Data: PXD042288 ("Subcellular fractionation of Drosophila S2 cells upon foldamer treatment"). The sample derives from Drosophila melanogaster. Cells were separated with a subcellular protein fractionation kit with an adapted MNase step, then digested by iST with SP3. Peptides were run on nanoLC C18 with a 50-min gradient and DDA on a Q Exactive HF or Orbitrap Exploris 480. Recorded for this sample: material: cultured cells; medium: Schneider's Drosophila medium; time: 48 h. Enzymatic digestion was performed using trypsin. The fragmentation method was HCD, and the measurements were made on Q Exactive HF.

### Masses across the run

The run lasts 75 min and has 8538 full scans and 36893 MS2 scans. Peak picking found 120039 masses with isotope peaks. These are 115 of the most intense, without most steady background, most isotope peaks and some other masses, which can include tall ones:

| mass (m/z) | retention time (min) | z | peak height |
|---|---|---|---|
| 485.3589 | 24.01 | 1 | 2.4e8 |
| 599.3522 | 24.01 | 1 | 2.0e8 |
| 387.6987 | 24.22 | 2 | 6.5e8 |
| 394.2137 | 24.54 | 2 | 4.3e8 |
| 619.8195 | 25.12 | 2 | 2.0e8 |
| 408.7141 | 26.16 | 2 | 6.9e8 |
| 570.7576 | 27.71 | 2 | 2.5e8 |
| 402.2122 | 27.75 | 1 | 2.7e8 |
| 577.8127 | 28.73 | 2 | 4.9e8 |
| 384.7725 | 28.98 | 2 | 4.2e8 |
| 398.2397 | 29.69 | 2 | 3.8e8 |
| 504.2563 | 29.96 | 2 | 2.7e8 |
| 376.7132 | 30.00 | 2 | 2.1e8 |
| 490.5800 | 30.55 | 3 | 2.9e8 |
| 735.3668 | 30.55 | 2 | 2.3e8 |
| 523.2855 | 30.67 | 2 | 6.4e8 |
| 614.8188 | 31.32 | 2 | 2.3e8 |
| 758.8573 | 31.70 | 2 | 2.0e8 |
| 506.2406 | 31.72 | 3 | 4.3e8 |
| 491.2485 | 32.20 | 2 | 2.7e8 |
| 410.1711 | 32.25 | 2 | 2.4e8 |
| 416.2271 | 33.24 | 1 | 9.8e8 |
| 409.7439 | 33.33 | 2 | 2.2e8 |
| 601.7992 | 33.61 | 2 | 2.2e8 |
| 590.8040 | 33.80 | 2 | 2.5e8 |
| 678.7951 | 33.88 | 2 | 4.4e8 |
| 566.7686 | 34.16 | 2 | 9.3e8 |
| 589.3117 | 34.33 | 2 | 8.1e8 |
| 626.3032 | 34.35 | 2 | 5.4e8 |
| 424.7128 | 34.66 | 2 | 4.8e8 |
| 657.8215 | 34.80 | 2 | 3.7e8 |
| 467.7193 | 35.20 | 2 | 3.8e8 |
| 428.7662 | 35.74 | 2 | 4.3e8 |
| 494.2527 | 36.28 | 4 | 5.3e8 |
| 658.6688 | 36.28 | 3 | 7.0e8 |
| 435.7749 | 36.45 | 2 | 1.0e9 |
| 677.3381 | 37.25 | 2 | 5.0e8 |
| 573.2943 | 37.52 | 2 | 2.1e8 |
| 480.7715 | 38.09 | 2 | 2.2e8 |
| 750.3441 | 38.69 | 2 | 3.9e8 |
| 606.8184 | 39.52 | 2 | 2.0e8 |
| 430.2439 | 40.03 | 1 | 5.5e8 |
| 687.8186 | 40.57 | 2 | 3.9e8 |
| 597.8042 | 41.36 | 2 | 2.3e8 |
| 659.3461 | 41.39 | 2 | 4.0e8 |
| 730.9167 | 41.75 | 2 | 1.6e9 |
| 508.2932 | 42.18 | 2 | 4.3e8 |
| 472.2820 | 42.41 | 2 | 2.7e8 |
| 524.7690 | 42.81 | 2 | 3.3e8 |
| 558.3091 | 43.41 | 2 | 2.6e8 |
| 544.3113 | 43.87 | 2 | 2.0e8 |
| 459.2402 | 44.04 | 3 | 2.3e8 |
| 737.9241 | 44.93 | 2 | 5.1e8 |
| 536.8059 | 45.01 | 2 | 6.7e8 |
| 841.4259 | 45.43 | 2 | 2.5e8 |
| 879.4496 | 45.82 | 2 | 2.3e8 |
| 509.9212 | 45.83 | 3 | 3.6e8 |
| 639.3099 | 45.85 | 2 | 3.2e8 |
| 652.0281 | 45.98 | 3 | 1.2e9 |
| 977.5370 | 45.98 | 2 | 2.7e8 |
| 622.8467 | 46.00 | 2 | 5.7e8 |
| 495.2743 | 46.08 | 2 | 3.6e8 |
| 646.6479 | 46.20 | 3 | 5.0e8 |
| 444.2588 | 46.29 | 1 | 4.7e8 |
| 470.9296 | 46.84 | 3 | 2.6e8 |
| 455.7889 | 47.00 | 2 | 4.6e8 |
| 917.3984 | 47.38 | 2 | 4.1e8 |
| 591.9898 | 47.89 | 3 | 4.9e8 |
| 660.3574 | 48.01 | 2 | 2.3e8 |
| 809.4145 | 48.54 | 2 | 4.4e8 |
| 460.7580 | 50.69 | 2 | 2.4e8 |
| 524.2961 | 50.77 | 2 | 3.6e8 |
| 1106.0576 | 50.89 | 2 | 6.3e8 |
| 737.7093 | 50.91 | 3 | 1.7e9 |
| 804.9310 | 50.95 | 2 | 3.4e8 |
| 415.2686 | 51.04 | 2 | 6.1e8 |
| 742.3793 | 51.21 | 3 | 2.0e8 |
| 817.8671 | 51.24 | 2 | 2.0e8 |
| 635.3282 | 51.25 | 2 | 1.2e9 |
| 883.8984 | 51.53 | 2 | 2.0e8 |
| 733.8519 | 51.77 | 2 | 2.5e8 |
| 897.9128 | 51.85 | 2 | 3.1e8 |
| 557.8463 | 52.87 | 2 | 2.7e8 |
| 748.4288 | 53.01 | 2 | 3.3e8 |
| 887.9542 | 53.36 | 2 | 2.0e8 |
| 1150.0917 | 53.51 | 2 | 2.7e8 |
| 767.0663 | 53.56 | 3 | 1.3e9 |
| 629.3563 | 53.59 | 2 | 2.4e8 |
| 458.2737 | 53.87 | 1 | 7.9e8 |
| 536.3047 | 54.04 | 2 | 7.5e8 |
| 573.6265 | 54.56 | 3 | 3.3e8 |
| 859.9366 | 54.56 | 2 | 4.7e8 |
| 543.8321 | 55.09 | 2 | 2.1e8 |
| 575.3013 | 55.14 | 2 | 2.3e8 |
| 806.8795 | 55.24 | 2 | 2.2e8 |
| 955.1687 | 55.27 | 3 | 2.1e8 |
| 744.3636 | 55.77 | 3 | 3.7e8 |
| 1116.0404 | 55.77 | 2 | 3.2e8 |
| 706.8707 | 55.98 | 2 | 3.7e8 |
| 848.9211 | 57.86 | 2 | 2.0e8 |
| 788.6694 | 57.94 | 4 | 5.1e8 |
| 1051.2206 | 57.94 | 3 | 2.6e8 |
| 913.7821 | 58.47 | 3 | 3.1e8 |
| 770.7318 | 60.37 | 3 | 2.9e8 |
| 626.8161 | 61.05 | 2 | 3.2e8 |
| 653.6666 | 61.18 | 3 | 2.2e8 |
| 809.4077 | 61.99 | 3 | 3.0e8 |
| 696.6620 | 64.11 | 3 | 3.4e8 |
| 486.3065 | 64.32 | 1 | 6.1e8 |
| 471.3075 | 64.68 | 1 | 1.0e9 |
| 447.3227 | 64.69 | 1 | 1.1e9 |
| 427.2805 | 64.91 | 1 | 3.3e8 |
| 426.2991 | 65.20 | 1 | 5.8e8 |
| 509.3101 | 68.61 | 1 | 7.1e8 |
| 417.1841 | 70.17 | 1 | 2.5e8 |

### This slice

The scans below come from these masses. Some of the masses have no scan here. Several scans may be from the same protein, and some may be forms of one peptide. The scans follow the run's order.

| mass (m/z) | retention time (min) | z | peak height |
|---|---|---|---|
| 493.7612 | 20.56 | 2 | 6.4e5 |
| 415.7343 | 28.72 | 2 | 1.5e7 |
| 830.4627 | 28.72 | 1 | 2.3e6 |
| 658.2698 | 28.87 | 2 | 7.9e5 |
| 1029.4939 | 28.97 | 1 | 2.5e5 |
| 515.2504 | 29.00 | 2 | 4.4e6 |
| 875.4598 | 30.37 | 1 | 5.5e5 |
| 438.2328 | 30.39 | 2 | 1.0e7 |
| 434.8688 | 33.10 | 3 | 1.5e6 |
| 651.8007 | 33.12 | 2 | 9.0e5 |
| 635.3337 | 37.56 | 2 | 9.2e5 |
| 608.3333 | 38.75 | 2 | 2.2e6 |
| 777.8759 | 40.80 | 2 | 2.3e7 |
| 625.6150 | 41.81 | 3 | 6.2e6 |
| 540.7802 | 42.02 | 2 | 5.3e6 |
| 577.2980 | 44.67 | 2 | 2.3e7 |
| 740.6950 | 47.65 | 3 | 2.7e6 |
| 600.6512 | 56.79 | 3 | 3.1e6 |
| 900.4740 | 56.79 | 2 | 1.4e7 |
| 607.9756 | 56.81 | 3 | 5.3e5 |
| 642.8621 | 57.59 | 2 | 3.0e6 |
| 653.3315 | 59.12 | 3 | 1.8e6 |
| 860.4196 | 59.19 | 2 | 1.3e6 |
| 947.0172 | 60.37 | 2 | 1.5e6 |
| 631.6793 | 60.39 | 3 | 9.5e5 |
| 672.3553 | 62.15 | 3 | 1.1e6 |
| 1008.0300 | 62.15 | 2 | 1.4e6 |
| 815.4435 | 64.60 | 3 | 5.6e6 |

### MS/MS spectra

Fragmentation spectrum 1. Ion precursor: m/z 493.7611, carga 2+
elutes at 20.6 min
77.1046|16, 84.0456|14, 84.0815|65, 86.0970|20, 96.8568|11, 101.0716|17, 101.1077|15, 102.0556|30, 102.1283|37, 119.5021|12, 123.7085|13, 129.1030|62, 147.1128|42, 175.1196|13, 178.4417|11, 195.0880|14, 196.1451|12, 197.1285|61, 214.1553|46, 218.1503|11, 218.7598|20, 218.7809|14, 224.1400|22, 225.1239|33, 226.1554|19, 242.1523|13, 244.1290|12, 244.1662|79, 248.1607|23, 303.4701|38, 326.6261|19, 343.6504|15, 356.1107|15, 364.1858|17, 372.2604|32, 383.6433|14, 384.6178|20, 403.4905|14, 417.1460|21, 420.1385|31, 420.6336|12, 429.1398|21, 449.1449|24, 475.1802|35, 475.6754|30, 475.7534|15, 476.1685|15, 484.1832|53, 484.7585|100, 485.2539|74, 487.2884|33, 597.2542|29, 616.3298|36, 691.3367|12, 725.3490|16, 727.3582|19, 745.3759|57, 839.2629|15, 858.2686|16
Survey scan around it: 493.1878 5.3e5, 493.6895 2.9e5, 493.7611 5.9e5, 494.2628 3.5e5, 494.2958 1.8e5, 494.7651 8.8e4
Peak identities: 147.1128 = y1, 244.1662 = y2, 372.2604 = y3, 487.2884 = y4, 616.3298 = y5, 745.3759 = y6, 242.1523 = b2, 129.1030 = y1-H2O, 226.1554 = y2-H2O, 727.3582 = y6-H2O, 364.1858 = y6-H2O 2+, 224.1400 = b2-H2O, 225.1239 = b2-NH3, 597.2542 = b5-H2O, 725.3490 = b6-H2O, 101.0716 = a1, 214.1553 = a2, 484.7585 = prec-H2O 2+, 485.2539 = prec-NH3 2+, 244.1290 = int. DK, 84.0456 = immonium E-H2O, 84.0815 = immonium K-NH3, 86.0970 = immonium L/I, 101.1077 = immonium K, 102.0556 = immonium E
Ranking:
* QLEEDKPK	0.99

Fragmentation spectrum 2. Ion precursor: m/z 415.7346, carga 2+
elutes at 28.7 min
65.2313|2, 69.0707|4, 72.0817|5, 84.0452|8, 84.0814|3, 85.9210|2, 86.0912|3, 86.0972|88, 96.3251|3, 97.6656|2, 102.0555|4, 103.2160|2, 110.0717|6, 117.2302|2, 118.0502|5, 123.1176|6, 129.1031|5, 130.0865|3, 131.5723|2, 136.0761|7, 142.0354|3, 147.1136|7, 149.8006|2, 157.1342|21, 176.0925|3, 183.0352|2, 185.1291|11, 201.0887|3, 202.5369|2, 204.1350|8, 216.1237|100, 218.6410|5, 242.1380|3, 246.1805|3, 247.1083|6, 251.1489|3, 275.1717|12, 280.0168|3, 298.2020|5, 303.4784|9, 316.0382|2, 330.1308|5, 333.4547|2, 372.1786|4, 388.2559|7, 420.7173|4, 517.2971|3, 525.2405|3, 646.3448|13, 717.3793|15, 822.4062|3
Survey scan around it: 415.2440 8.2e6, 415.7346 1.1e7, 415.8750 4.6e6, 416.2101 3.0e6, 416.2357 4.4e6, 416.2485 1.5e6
Peak identities: 147.1136 = y1, 204.1350 = y2, 275.1717 = y3, 388.2559 = y4, 517.2971 = y5, 646.3448 = y6, 717.3793 = y7, 185.1291 = b2, 129.1031 = y1-H2O, 130.0865 = y1-NH3, 157.1342 = a2, 201.0887 = int. AE, 330.1308 = int. AEE, 372.1786 = int. EEL, 84.0452 = immonium E-H2O, 84.0814 = immonium K-NH3, 86.0972 = immonium L/I, 102.0555 = immonium E
Ranking:
* IAEELAGK	0.99

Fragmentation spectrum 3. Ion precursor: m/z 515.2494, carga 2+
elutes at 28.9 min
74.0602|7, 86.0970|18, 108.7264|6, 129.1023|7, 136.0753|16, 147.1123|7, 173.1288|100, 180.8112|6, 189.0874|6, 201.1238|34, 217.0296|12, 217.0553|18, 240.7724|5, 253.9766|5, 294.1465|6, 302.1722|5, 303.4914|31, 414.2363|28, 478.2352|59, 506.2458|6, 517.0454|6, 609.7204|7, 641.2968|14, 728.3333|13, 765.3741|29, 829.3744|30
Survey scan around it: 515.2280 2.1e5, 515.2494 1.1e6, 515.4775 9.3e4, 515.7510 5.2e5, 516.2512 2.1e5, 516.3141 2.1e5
Peak identities: 147.1123 = y1, 294.1465 = y2, 478.2352 = y4, 641.2968 = y5, 728.3333 = y6, 829.3744 = y7, 201.1238 = b2, 302.1722 = b3, 129.1023 = y1-H2O, 414.2363 = y4-CH4SO, 765.3741 = y7-CH4SO, 173.1288 = a2, 506.2458 = prec-H2O 2+, 189.0874 = int. TS, 74.0602 = immonium T, 86.0970 = immonium L/I, 136.0753 = immonium Y
Ranking:
* SLTSYPSM(+15.99)K	0.99

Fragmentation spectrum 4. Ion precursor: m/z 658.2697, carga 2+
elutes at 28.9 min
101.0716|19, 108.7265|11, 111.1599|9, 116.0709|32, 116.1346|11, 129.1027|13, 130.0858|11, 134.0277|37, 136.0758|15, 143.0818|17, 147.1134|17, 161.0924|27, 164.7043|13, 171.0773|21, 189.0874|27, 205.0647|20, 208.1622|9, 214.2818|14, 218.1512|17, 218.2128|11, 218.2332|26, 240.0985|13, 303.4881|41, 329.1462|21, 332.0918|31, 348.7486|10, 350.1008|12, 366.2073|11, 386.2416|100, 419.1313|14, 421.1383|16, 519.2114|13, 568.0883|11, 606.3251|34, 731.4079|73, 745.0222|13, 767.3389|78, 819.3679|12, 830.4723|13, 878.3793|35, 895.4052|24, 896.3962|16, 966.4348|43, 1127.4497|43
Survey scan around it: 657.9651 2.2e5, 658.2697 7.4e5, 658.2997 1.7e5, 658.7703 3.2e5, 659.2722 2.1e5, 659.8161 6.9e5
Peak identities: 147.1134 = y1, 218.1512 = y2, 386.2416 = y4, 606.3251 = y6, 767.3389 = y7, 895.4052 = y8, 966.4348 = y9, 1127.4497 = y10, 189.0874 = b2, 350.1008 = b3, 421.1383 = b4, 129.1027 = y1-H2O, 130.0858 = y1-NH3, 878.3793 = y8-NH3, 171.0773 = b2-H2O, 332.0918 = b3-H2O, 161.0924 = a2, 143.0818 = int. AA, 101.0716 = immonium Q, 136.0758 = immonium Y
Ranking:
* STC[+58.0055]AQC[+58.0055]GYPAAK	0.90

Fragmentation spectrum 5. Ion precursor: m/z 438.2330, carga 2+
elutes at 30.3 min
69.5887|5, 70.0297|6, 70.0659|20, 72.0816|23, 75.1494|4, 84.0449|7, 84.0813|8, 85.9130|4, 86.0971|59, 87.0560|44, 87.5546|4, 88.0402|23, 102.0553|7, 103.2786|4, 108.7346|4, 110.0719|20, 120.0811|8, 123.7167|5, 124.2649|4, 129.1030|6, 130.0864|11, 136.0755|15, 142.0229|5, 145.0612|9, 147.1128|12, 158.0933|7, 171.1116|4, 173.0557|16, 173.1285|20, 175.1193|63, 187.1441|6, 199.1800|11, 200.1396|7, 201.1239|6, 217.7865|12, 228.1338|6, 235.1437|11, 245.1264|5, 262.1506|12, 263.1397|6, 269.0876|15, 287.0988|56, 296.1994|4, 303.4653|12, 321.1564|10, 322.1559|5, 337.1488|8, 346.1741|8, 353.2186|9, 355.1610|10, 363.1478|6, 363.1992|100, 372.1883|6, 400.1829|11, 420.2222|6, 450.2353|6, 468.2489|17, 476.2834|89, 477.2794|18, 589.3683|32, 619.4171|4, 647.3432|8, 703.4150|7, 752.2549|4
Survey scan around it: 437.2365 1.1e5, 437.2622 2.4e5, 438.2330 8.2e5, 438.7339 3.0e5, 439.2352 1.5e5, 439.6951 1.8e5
Peak identities: 175.1193 = y1, 262.1506 = y2, 363.1992 = y3, 476.2834 = y4, 589.3683 = y5, 703.4150 = y6, 173.0557 = b2, 287.0988 = b3, 400.1829 = b4, 158.0933 = y1-NH3, 245.1264 = y2-NH3, 346.1741 = y3-NH3, 269.0876 = b3-H2O, 88.0402 = a1, 145.0612 = a2, 372.1883 = a4, 200.1396 = int. NL-CO, 228.1338 = int. NL, 86.0971 = immonium L/I, 87.0560 = immonium N
Ranking:
* DGNLITSR	0.98

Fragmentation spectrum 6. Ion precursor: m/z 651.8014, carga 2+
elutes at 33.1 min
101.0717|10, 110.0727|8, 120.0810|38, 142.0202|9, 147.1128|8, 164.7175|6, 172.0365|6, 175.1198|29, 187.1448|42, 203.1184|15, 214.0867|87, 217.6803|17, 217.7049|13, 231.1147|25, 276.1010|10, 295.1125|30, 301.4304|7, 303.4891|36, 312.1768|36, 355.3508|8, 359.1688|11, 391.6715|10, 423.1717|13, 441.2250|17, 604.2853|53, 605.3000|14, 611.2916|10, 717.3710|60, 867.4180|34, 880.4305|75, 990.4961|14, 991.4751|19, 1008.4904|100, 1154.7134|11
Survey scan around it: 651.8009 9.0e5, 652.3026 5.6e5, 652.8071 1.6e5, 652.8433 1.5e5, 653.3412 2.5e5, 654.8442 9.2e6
Peak identities: 175.1198 = y1, 312.1768 = y2, 441.2250 = y3, 604.2853 = y4, 717.3710 = y5, 880.4305 = y6, 1008.4904 = y7, 295.1125 = b2, 423.1717 = b3, 991.4751 = y7-NH3, 231.1147 = b2-CH4SO, 276.1010 = int. M(+15.99)Q, 101.0717 = immonium Q, 110.0727 = immonium H, 120.0810 = immonium F
Ranking:
* FM(+15.99)QYIYEHR	0.99

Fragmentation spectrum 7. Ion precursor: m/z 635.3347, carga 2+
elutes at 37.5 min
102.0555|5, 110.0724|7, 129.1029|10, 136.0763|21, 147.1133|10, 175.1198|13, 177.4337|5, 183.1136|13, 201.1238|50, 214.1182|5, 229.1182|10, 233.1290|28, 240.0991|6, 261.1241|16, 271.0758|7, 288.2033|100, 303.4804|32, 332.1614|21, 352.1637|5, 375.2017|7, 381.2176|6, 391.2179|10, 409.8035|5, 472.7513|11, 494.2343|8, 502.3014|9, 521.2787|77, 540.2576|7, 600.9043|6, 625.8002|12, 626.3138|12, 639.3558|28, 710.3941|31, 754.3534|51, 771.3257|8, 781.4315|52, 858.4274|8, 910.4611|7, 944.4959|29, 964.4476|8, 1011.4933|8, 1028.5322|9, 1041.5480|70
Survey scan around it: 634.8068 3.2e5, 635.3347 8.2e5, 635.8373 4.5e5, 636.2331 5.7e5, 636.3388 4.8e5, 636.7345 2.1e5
Peak identities: 175.1198 = y1, 288.2033 = y2, 502.3014 = y4, 639.3558 = y5, 710.3941 = y6, 781.4315 = y7, 391.2179 = y7 2+, 944.4959 = y8, 472.7513 = y8 2+, 1041.5480 = y9, 521.2787 = y9 2+, 229.1182 = b2, 964.4476 = b9-H2O, 102.0555 = a1, 201.1238 = a2, 233.1290 = int. PY-CO, 261.1241 = int. PY, 332.1614 = int. PYA, 352.1637 = int. HVD, 540.2576 = int. PYAAH, 110.0724 = immonium H, 136.0763 = immonium Y
Ranking:
* EVPYAAHVDIR	0.99

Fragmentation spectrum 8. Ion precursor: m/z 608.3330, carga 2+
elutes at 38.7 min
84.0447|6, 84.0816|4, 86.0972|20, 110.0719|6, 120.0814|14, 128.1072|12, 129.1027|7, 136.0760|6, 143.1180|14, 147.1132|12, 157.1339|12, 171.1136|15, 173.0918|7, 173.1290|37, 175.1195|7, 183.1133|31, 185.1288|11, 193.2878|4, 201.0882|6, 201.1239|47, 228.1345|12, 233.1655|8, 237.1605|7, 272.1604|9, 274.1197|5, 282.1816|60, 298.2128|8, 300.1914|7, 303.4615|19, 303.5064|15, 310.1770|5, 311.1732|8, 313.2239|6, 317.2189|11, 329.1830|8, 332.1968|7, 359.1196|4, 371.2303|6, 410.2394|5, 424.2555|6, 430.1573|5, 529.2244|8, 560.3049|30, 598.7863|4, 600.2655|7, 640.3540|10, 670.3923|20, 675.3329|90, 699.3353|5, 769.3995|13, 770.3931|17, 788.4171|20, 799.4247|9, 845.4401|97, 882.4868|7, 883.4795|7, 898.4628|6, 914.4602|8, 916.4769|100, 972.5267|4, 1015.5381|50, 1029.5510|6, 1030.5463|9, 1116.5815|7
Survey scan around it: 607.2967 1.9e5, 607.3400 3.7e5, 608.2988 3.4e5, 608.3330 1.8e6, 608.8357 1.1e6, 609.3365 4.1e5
Peak identities: 147.1132 = y1, 317.2189 = y3, 560.3049 = y6, 675.3329 = y7, 788.4171 = y8, 845.4401 = y9, 916.4769 = y10, 1015.5381 = y11, 1116.5815 = y12, 201.1239 = b2, 300.1914 = b3, 371.2303 = b4, 129.1027 = y1-H2O, 898.4628 = y10-H2O, 183.1133 = b2-H2O, 282.1816 = b3-H2O, 410.2394 = b5-H2O, 173.1290 = a2, 143.1180 = int. VA-CO, 171.1136 = int. VA, 173.0918 = int. EA-CO, 201.0882 = int. EA, 228.1345 = int. VAG, 272.1604 = int. TVA, 329.1830 = int. TVAG, 359.1196 = int. N(+0.98)GGE, 84.0447 = immonium E-H2O, 84.0816 = immonium K-NH3, 86.0972 = immonium L/I
Ranking:
* VTVAGLN(+0.98)GGEAVK	0.99

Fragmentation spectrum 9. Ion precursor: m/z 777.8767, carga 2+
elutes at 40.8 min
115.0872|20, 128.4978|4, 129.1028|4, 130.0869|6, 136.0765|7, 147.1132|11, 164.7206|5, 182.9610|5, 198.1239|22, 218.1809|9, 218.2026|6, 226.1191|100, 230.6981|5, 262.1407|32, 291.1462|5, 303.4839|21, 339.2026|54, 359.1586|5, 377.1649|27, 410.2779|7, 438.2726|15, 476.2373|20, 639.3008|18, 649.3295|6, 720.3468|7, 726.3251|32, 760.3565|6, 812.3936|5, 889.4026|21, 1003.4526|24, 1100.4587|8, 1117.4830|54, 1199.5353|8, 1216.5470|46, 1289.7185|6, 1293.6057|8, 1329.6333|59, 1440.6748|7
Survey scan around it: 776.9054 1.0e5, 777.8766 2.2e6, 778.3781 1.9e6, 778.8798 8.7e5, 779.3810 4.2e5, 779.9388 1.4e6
Peak identities: 147.1132 = y1, 262.1407 = y2, 377.1649 = y3, 476.2373 = y4, 639.3008 = y5, 726.3251 = y6, 889.4026 = y7, 1003.4526 = y8, 1117.4830 = y9, 1216.5470 = y10, 1329.6333 = y11, 226.1191 = b2, 339.2026 = b3, 438.2726 = b4, 1293.6057 = b11, 129.1028 = y1-H2O, 130.0869 = y1-NH3, 359.1586 = y3-H2O, 1100.4587 = y9-NH3, 1199.5353 = y10-NH3, 1440.6748 = y12-NH3, 720.3468 = y12-H2O 2+, 649.3295 = b6-NH3, 812.3936 = b7-NH3, 198.1239 = a2, 410.2779 = a4, 136.0765 = immonium Y
Ranking:
* PQLVNNYSYVDDK	0.99

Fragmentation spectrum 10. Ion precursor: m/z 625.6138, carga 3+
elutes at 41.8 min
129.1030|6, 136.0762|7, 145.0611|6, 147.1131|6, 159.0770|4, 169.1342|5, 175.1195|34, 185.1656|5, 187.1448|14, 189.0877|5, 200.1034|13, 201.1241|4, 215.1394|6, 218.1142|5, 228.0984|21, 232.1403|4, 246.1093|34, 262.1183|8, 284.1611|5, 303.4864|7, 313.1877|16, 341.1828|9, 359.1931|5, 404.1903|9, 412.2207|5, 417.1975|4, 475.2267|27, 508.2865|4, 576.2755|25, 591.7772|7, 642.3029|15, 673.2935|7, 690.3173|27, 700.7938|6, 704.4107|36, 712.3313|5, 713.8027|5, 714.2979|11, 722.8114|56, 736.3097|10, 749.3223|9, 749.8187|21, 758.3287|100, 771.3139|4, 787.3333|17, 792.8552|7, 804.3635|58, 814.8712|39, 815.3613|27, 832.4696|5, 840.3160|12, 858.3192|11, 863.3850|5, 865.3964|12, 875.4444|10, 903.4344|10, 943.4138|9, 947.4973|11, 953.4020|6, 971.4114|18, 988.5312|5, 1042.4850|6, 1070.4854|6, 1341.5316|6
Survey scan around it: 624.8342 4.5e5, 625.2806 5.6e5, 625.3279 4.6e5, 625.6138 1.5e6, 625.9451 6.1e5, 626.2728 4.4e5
Peak identities: nothing assigned
Ranking: unassigned

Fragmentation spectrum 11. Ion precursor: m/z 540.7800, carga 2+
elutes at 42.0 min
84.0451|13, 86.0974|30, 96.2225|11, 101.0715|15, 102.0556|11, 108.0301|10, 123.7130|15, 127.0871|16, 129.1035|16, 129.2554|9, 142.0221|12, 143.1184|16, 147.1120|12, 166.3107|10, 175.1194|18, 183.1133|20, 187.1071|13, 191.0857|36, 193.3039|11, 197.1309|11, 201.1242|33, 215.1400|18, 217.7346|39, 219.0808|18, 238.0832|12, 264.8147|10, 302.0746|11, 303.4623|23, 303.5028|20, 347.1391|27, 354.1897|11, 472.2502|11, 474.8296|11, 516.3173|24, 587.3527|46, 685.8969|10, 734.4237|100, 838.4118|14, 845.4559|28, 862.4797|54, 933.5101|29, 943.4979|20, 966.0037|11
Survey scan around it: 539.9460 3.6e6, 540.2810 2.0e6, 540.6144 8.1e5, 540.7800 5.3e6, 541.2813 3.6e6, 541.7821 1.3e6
Peak identities: 175.1194 = y1, 516.3173 = y4, 587.3527 = y5, 734.4237 = y6, 862.4797 = y7, 933.5101 = y8, 219.0808 = b2, 347.1391 = b3, 845.4559 = y7-NH3, 191.0857 = a2, 84.0451 = immonium E-H2O, 86.0974 = immonium L/I, 101.0715 = immonium Q, 102.0556 = immonium E
Ranking:
* M(+15.99)AQFAELVR	0.99

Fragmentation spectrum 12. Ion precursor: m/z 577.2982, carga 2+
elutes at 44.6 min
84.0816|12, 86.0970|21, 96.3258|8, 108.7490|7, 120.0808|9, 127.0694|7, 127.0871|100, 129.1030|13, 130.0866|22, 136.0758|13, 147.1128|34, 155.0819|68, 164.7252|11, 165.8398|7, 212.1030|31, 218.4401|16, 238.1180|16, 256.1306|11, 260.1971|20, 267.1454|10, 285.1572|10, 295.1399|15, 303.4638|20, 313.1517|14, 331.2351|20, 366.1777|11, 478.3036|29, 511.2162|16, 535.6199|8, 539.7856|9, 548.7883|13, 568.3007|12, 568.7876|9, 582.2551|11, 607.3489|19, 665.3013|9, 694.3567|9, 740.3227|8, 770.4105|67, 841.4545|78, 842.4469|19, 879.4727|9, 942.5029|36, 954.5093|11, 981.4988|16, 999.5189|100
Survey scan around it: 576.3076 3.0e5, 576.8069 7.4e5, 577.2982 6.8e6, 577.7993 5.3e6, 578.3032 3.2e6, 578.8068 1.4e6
Peak identities: 147.1128 = y1, 260.1971 = y2, 331.2351 = y3, 478.3036 = y4, 607.3489 = y5, 770.4105 = y6, 841.4545 = y7, 942.5029 = y8, 999.5189 = y9, 548.7883 = y10 2+, 155.0819 = b2, 212.1030 = b3, 313.1517 = b4, 129.1030 = y1-H2O, 130.0866 = y1-NH3, 981.4988 = y9-H2O, 539.7856 = y10-H2O 2+, 295.1399 = b4-H2O, 366.1777 = b5-H2O, 127.0871 = a2, 285.1572 = a4, 568.3007 = prec-H2O 2+, 568.7876 = prec-NH3 2+, 238.1180 = int. PGT-H2O, 256.1306 = int. PGT, 511.2162 = int. AYEF, 84.0816 = immonium K-NH3, 86.0970 = immonium L/I, 120.0808 = immonium F, 136.0758 = immonium Y
Ranking:
* GPGTAYEFALK	0.99

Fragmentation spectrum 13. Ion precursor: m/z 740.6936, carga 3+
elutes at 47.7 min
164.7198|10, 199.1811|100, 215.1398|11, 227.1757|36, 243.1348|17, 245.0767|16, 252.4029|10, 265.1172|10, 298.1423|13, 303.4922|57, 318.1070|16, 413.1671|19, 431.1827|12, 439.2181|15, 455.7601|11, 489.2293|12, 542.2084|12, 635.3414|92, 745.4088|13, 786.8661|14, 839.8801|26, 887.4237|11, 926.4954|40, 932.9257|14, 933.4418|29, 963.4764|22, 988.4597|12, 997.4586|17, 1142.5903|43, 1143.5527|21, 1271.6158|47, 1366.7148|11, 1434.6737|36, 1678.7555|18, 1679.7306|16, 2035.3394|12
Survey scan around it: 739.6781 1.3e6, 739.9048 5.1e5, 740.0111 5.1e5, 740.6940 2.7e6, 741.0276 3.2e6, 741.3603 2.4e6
Peak identities: 439.2181 = y3, 635.3414 = y5, 926.4954 = y7, 1142.5903 = y9, 1271.6158 = y10, 1434.6737 = y11, 1678.7555 = y13, 839.8801 = y13 2+, 932.9257 = y15 2+, 997.4586 = y16 2+, 227.1757 = b2, 988.4597 = y16-H2O 2+, 199.1811 = a2, 215.1398 = int. LE-CO, 243.1348 = int. LE, 245.0767 = int. DE
Ranking:
* ILESVDEYETDYKPVYEK	0.99

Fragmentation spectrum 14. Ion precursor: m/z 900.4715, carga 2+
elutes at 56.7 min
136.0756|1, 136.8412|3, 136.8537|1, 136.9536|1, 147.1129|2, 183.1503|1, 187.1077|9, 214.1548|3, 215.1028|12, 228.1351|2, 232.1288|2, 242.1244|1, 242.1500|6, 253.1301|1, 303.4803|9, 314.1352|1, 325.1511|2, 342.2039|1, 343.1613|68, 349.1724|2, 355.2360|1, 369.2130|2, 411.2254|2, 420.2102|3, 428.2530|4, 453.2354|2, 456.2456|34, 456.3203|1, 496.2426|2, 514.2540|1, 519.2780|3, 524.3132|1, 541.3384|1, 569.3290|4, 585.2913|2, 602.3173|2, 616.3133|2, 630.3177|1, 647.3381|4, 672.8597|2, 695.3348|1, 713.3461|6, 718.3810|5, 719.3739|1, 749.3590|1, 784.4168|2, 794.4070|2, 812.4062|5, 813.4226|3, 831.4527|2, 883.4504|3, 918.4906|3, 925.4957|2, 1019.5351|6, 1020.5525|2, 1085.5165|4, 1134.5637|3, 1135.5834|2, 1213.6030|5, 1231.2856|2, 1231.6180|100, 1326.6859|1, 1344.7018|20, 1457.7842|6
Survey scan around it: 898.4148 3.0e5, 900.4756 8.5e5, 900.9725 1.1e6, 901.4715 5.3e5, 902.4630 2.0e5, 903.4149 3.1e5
Peak identities: 147.1129 = y1, 349.1724 = y3, 420.2102 = y4, 519.2780 = y5, 647.3381 = y6, 831.4527 = y8, 918.4906 = y9, 1019.5351 = y10, 1134.5637 = y11, 1231.6180 = y12, 616.3133 = y12 2+, 1344.7018 = y13, 672.8597 = y13 2+, 1457.7842 = y14, 215.1028 = b2, 343.1613 = b3, 456.2456 = b4, 569.3290 = b5, 1213.6030 = y12-H2O, 1326.6859 = y13-H2O, 784.4168 = y15-H2O 2+, 325.1511 = b3-H2O, 187.1077 = a2, 428.2530 = a4, 541.3384 = a5, 214.1548 = int. QI-CO, 228.1351 = int. VQ, 242.1500 = int. QI, 314.1352 = int. PDT, 355.2360 = int. QIL, 514.2540 = int. PDTSL, 585.2913 = int. PDTSLA
Ranking:
* DVQILPDTSLAQVASDK	0.99

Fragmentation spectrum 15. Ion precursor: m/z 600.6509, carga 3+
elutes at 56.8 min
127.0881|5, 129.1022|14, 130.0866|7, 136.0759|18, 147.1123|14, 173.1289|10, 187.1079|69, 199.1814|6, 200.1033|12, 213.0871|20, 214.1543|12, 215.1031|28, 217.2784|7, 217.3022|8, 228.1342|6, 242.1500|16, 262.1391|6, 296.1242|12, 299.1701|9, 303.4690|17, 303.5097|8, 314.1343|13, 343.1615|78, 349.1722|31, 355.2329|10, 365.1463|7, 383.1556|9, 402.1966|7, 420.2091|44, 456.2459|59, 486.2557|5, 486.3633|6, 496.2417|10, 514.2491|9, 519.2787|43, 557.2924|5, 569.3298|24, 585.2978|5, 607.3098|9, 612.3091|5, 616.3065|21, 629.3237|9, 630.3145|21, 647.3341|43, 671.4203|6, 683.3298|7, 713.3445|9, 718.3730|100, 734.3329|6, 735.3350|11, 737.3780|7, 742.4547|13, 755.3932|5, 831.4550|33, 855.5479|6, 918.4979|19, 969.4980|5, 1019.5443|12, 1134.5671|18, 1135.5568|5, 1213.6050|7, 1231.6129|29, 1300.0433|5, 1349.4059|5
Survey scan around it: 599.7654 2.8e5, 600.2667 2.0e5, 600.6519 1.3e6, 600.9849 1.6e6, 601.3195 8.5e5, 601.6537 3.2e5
The same neutral mass as scan 14, in a different charge state and at about the same time. Shared peaks include scan 14's y5, y6, y8, y9, y10, y11, y12 and y12 2+.
Peak identities: 147.1123 = y1, 262.1391 = y2, 349.1722 = y3, 420.2091 = y4, 519.2787 = y5, 647.3341 = y6, 718.3730 = y7, 831.4550 = y8, 918.4979 = y9, 1019.5443 = y10, 1134.5671 = y11, 1231.6129 = y12, 616.3065 = y12 2+, 215.1031 = b2, 343.1615 = b3, 456.2459 = b4, 569.3298 = b5, 969.4980 = b9, 129.1022 = y1-H2O, 130.0866 = y1-NH3, 402.1966 = y4-H2O, 629.3237 = y6-H2O, 630.3145 = y6-NH3, 1213.6050 = y12-H2O, 607.3098 = y12-H2O 2+, 187.1079 = a2, 200.1033 = int. AQ, 213.0871 = int. PD, 214.1543 = int. QI-CO, 228.1342 = int. VQ, 242.1500 = int. QI, 296.1242 = int. PDT-H2O, 299.1701 = int. AQV, 314.1343 = int. PDT, 355.2329 = int. QIL, 514.2491 = int. PDTSL
Ranking:
* DVQILPDTSLAQVASDK	0.99

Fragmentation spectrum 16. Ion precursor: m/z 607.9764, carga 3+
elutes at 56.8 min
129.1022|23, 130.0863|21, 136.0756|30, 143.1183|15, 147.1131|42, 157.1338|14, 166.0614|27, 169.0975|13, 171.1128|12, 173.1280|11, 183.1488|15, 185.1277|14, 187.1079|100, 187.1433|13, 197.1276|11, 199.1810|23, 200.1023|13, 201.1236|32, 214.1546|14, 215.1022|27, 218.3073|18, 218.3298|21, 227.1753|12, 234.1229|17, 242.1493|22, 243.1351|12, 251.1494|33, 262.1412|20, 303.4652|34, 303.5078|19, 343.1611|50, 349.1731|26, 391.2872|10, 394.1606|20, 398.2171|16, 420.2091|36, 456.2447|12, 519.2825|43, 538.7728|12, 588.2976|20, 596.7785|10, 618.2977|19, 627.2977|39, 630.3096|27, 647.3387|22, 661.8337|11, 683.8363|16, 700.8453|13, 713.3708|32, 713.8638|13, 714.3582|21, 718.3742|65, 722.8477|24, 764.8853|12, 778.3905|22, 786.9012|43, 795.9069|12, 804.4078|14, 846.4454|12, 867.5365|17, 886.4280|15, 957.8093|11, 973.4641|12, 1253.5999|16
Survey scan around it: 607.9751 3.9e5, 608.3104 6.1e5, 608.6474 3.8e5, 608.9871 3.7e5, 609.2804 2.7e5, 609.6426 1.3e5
Relative to scan 15, the neutral mass is about 21.98 Da heavier. The peaks in common include that scan's b4, y1, y2, y3, y4, y5, y6 and y7. Moved by the same mass, divided by the ion's charge: that scan's y12 to 1253.5999, y12 2+ to 627.2977.
Peak identities: 147.1131 = y1, 262.1412 = y2, 349.1731 = y3, 420.2091 = y4, 519.2825 = y5, 647.3387 = y6, 718.3742 = y7, 1253.5999 = y12, 627.2977 = y12 2+, 683.8363 = y13 2+, 804.4078 = y15 2+, 215.1022 = b2, 343.1611 = b3, 456.2447 = b4, 129.1022 = y1-H2O, 130.0863 = y1-NH3, 630.3096 = y6-NH3, 618.2977 = y12-H2O 2+, 795.9069 = y15-NH3 2+, 886.4280 = b8-H2O, 973.4641 = b9-H2O, 187.1079 = a2, 143.1183 = int. VA-CO, 157.1338 = int. LA-CO, 171.1128 = int. VA, 173.1280 = int. SL-CO, 185.1277 = int. LA, 199.1810 = int. IL-CO, 200.1023 = int. AQ, 201.1236 = int. SL, 214.1546 = int. QI-CO, 227.1753 = int. IL, 242.1493 = int. QI
Ranking:
* DVQILPDTSLAQVASDK and a sodium ion in place of a proton (+21.982 Da), position not fixed by the fragments	0.90

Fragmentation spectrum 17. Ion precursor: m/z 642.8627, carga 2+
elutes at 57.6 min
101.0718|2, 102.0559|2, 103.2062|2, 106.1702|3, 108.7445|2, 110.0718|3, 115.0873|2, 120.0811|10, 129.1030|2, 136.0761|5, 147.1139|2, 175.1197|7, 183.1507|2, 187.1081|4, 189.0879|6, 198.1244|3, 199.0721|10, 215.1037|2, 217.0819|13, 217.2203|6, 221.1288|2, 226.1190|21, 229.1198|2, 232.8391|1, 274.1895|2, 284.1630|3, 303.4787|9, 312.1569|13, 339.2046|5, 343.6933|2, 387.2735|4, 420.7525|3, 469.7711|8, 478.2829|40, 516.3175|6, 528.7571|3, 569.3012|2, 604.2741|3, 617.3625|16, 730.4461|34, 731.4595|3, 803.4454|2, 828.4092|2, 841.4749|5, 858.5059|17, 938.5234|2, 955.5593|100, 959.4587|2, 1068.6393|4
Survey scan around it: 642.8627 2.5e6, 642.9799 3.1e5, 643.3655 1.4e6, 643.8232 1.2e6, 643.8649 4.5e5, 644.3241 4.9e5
Peak identities: 175.1197 = y1, 274.1895 = y2, 387.2735 = y3, 516.3175 = y4, 617.3625 = y5, 730.4461 = y6, 858.5059 = y7, 955.5593 = y8, 478.2829 = y8 2+, 1068.6393 = y9, 217.0819 = b2, 841.4749 = y7-NH3, 420.7525 = y7-H2O 2+, 938.5234 = y8-NH3, 469.7711 = y8-NH3 2+, 199.0721 = b2-H2O, 312.1569 = b3-H2O, 189.0879 = a2, 198.1244 = int. PQ-CO, 226.1190 = int. PQ, 339.2046 = int. LPQ, 101.0718 = immonium Q, 102.0559 = immonium E
Ranking:
* DTLPQLTELVR	0.99

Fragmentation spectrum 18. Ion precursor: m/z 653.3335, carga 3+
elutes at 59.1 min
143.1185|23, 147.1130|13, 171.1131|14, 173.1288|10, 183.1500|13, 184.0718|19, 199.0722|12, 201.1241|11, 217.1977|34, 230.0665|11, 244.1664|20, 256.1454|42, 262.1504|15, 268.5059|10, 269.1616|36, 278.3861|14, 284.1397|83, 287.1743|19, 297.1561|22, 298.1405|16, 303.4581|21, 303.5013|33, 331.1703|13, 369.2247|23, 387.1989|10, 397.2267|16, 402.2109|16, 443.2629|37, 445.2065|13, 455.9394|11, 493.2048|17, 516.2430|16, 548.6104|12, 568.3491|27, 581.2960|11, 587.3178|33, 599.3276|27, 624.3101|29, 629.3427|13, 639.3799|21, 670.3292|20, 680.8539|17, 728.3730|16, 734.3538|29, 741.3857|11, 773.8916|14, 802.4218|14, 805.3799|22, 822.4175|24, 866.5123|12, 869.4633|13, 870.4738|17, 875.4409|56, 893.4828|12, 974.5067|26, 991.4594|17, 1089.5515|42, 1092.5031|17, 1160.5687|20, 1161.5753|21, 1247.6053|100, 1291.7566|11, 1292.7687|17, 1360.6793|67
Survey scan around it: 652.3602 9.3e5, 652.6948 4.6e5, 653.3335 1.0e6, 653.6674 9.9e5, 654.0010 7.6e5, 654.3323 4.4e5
Peak identities: 262.1504 = y2, 599.3276 = y5, 728.3730 = y6, 875.4409 = y7, 974.5067 = y8, 1089.5515 = y9, 1160.5687 = y10, 1247.6053 = y11, 624.3101 = y11 2+, 1360.6793 = y12, 680.8539 = y12 2+, 773.8916 = y13 2+, 822.4175 = y14 2+, 869.4633 = b9, 184.0718 = b3-H2O, 297.1561 = b4-H2O, 397.2267 = int. IPW, 1161.5753 = y10 isotope
Ranking:
* GGSIPWLSADVFETHVSR	0.99

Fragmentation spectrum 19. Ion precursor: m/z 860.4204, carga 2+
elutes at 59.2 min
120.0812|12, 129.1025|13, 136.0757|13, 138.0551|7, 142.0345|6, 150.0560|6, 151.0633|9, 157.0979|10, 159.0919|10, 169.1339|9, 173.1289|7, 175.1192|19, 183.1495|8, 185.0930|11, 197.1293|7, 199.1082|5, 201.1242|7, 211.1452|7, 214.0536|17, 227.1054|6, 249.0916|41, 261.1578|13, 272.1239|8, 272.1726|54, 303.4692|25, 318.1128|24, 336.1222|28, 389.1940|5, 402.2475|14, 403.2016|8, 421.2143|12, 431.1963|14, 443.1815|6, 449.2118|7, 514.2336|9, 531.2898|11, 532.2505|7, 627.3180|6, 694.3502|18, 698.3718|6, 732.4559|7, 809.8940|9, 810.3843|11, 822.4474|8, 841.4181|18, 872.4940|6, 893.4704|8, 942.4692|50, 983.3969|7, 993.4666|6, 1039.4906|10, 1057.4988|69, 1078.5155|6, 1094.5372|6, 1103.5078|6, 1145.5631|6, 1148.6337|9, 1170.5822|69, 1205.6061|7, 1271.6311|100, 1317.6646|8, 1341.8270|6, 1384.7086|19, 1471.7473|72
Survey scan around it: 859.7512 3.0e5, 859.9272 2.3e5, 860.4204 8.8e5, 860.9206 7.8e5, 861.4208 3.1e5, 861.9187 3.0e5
Peak identities: 175.1192 = y1, 402.2475 = y3, 531.2898 = y4, 694.3502 = y5, 841.4181 = y6, 942.4692 = y7, 1057.4988 = y8, 1170.5822 = y9, 1271.6311 = y10, 1384.7086 = y11, 1471.7473 = y12, 809.8940 = y13 2+, 249.0916 = b2, 336.1222 = b3, 449.2118 = b4, 1039.4906 = y8-H2O, 627.3180 = y10-H2O 2+, 185.0930 = b2-CH4SO, 272.1239 = b3-CH4SO, 318.1128 = b3-H2O, 431.1963 = b4-H2O, 532.2505 = b5-H2O, 421.2143 = a4, 173.1289 = int. SL-CO, 201.1242 = int. SL, 120.0812 = immonium F, 136.0757 = immonium Y
Ranking:
* TM(+15.99)SLTLDTFYENLR	0.99

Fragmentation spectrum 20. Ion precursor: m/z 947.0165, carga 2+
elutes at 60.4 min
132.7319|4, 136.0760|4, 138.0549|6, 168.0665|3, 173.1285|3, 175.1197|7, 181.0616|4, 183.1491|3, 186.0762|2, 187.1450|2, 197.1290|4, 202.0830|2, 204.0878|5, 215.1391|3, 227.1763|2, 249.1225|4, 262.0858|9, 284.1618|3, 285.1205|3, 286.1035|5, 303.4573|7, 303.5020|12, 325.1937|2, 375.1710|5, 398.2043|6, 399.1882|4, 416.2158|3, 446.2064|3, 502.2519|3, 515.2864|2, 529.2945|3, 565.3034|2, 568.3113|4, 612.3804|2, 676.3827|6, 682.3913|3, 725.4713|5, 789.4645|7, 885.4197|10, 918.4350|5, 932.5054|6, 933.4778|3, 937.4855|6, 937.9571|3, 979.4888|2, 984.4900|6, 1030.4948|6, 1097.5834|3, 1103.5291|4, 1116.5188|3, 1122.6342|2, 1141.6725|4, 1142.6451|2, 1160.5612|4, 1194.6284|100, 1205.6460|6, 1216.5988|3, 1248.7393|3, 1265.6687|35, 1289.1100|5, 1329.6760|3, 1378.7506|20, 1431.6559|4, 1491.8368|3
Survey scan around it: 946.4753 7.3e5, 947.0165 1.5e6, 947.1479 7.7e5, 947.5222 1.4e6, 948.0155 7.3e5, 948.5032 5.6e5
Peak identities: 175.1197 = y1, 885.4197 = y8, 984.4900 = y9, 1097.5834 = y10, 1194.6284 = y11, 1265.6687 = y12, 1378.7506 = y13, 1491.8368 = y14, 515.2864 = b5, 187.1450 = int. TL-CO, 197.1290 = int. TL-H2O, 202.0830 = int. NS, 215.1391 = int. TL, 227.1763 = int. LL, 249.1225 = int. TF, 416.2158 = int. NSTL, 136.0760 = immonium Y
Ranking:
* VNSTLLAPIVGGYNTFAR	0.99

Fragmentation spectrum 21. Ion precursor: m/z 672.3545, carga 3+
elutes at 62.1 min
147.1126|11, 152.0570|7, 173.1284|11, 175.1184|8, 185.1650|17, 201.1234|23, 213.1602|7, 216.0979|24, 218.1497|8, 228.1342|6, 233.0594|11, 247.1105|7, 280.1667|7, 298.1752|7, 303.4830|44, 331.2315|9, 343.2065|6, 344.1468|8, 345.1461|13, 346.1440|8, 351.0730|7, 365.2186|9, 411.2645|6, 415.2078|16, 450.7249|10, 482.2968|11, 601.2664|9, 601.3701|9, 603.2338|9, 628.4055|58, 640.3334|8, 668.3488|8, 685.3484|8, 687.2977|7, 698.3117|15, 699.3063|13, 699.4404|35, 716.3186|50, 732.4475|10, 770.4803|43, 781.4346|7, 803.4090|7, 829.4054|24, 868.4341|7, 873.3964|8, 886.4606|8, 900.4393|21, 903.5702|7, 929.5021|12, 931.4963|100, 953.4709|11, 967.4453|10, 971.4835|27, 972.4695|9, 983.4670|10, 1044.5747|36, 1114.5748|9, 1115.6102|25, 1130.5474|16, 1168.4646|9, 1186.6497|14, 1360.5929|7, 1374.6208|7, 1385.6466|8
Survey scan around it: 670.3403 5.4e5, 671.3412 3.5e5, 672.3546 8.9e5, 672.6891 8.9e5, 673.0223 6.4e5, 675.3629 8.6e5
Peak identities: 147.1126 = y1, 218.1497 = y2, 331.2315 = y3, 628.4055 = y6, 699.4404 = y7, 770.4803 = y8, 931.4963 = y9, 1044.5747 = y10, 1115.6102 = y11, 1186.6497 = y12, 216.0979 = b2, 345.1461 = b3, 603.2338 = b7, 716.3186 = b8, 829.4054 = b9, 900.4393 = b10, 971.4835 = b11, 201.1234 = y2-NH3, 698.3117 = b8-H2O, 699.3063 = b8-NH3, 953.4709 = b11-H2O, 185.1650 = int. VL-CO, 213.1602 = int. VL, 228.1342 = int. GGL, 233.0594 = int. C[+58.0055]A, 280.1667 = int. PTV-H2O, 298.1752 = int. PTV, 346.1440 = int. AIC[+58.0055], 482.2968 = int. PTVLA
Ranking:
* SQESGGGLIAAIC[+58.0055]AAPTVLAK	0.90

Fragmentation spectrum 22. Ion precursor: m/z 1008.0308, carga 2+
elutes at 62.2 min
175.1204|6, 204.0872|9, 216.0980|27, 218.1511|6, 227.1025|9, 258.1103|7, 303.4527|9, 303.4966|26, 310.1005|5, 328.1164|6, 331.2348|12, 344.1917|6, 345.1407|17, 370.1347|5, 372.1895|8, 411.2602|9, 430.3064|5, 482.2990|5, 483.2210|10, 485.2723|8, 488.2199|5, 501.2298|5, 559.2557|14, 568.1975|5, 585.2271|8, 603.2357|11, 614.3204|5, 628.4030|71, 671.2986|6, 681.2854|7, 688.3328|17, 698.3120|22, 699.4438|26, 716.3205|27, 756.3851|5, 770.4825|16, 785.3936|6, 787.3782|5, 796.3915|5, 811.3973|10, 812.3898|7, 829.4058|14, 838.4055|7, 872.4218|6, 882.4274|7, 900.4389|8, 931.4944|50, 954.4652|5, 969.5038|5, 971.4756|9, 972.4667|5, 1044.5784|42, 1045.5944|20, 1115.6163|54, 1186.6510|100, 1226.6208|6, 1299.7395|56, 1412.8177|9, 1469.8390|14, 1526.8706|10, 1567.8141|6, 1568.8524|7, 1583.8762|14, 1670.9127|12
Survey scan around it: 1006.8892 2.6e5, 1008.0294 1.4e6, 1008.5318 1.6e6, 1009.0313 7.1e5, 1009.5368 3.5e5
The same neutral mass as scan 21, in a different charge state and at about the same time. Shared peaks include that scan's y3, y6, y7, y8, y9, y10, y11 and y12.
Peak identities: 218.1511 = y2, 331.2348 = y3, 430.3064 = y4, 628.4030 = y6, 699.4438 = y7, 770.4825 = y8, 931.4944 = y9, 1044.5784 = y10, 1115.6163 = y11, 1186.6510 = y12, 1299.7395 = y13, 1412.8177 = y14, 1469.8390 = y15, 1526.8706 = y16, 1583.8762 = y17, 1670.9127 = y18, 216.0980 = b2, 345.1407 = b3, 603.2357 = b7, 716.3205 = b8, 829.4058 = b9, 900.4389 = b10, 971.4756 = b11, 328.1164 = b3-NH3, 585.2271 = b7-H2O, 698.3120 = b8-H2O, 811.3973 = b9-H2O, 812.3898 = b9-NH3, 882.4274 = b10-H2O, 954.4652 = b11-NH3, 258.1103 = int. QE, 411.2602 = int. PTVL, 482.2990 = int. PTVLA
Ranking:
* SQESGGGLIAAIC[+58.0055]AAPTVLAK	0.90

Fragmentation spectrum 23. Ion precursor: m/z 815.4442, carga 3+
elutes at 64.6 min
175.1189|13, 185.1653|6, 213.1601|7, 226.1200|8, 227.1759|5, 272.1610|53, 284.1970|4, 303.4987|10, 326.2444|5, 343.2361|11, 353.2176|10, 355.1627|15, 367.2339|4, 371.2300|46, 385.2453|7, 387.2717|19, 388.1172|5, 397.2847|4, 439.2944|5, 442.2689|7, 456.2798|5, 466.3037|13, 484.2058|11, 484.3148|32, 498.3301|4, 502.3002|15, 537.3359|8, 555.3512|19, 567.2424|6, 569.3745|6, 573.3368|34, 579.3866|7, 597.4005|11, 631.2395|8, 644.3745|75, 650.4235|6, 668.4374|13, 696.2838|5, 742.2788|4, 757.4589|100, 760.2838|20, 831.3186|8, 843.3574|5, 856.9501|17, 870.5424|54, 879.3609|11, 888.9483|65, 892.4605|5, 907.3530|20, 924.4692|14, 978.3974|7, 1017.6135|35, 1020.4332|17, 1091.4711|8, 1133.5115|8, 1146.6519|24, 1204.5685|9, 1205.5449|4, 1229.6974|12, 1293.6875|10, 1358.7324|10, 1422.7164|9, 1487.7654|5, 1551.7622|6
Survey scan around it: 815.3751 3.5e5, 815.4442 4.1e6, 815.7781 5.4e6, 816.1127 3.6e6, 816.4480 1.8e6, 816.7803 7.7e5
Peak identities: 175.1189 = y1, 387.2717 = y3, 502.3002 = y4, 573.3368 = y5, 644.3745 = y6, 757.4589 = y7, 870.5424 = y8, 1017.6135 = y9, 1146.6519 = y10, 1293.6875 = y11, 888.9483 = y16 2+, 924.4692 = y17 2+, 272.1610 = b3, 371.2300 = b4, 484.3148 = b5, 597.4005 = b6, 668.4374 = b7, 1229.6974 = y11-CH4SO, 1358.7324 = y12-CH4SO, 856.9501 = y16-CH4SO 2+, 353.2176 = b4-H2O, 466.3037 = b5-H2O, 579.3866 = b6-H2O, 650.4235 = b7-H2O, 343.2361 = a4, 185.1653 = int. LV-CO, 213.1601 = int. LV, 226.1200 = int. APG, 227.1759 = int. IL, 284.1970 = int. ALV, 326.2444 = int. LVI, 355.1627 = int. PGAE, 397.2847 = int. ALVI, 484.2058 = int. PGAEE, 631.2395 = int. PGAEEM(+15.99)
Ranking:
* SALVILAPGAEEM(+15.99)EFIIAADVLR	0.99

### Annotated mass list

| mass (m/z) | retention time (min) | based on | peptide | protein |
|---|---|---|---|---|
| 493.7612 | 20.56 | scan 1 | QLEEDKPK | CG3434 |
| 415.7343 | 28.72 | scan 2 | IAEELAGK | dj-1beta |
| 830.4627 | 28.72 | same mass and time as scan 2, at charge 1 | IAEELAGK | dj-1beta |
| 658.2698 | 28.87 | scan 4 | STC[+58.0055]AQC[+58.0055]GYPAAK | RpL37-1 |
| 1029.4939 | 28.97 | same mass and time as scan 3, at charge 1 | SLTSYPSM(+15.99)K | dj-1beta |
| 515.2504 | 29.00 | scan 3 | SLTSYPSM(+15.99)K | dj-1beta |
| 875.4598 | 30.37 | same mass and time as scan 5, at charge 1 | DGNLITSR | dj-1beta (or a close relative) |
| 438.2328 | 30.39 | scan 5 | DGNLITSR | dj-1beta (or a close relative) |
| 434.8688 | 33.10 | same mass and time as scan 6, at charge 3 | FM(+15.99)QYIYEHR | CG3434 |
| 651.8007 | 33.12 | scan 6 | FM(+15.99)QYIYEHR | CG3434 |
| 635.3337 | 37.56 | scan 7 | EVPYAAHVDIR | GPN-loop GTPase (Q9V3R3) |
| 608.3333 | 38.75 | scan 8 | VTVAGLN(+0.98)GGEAVK | dj-1beta |
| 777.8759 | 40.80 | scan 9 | PQLVNNYSYVDDK | dj-1beta |
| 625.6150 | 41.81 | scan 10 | unknown | - |
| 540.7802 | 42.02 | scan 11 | M(+15.99)AQFAELVR | GPN-loop GTPase (Q9V3R3) |
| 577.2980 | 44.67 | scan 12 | GPGTAYEFALK | dj-1beta |
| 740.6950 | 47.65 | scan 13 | ILESVDEYETDYKPVYEK | GPN-loop GTPase (Q9V3R3) |
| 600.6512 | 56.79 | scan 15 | DVQILPDTSLAQVASDK | dj-1beta |
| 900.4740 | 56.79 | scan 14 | DVQILPDTSLAQVASDK | dj-1beta |
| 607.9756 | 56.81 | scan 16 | DVQILPDTSLAQVASDK with a sodium ion in place of a proton (+21.982 Da); the site is not settled | dj-1beta |
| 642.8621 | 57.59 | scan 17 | DTLPQLTELVR | CG3434 |
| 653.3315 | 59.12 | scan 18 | GGSIPWLSADVFETHVSR | CG3434 |
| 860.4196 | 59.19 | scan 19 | TM(+15.99)SLTLDTFYENLR | GPN-loop GTPase (Q9V3R3) |
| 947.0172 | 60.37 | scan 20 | VNSTLLAPIVGGYNTFAR | CG3434 |
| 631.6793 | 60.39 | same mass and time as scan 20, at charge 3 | VNSTLLAPIVGGYNTFAR | CG3434 |
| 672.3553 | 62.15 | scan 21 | SQESGGGLIAAIC[+58.0055]AAPTVLAK | dj-1beta |
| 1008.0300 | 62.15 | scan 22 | SQESGGGLIAAIC[+58.0055]AAPTVLAK | dj-1beta |
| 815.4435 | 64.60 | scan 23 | SALVILAPGAEEM(+15.99)EFIIAADVLR | dj-1beta |

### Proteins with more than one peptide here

- Scans 1, 6, 17, 18 and 20: 5 peptides of Queuine tRNA-ribosyltransferase accessory subunit 2 (CG3434, Q9VSZ6). These scans cover residues 38-55, 172-180, 183-200, 248-255 and 375-385 of its 418 residues.
- Scans 2, 3, 5, 8, 9, 12, 14, 15, 16, 21, 22 and 23: 9 peptides of Protein dj-1beta (dj-1beta, Q9VA37). These scans cover residues 4-26, 32-44, 48-64, 92-112, 120-141 and 146-172 of its 187 residues. 1 of the peptides could also come from a close relative.
- Scans 7, 11, 13 and 19: 4 peptides of GPN-loop GTPase (Dmel\CG3704, Q9V3R3). These scans cover residues 64-74, 105-113, 230-243 and 262-279 of its 382 residues.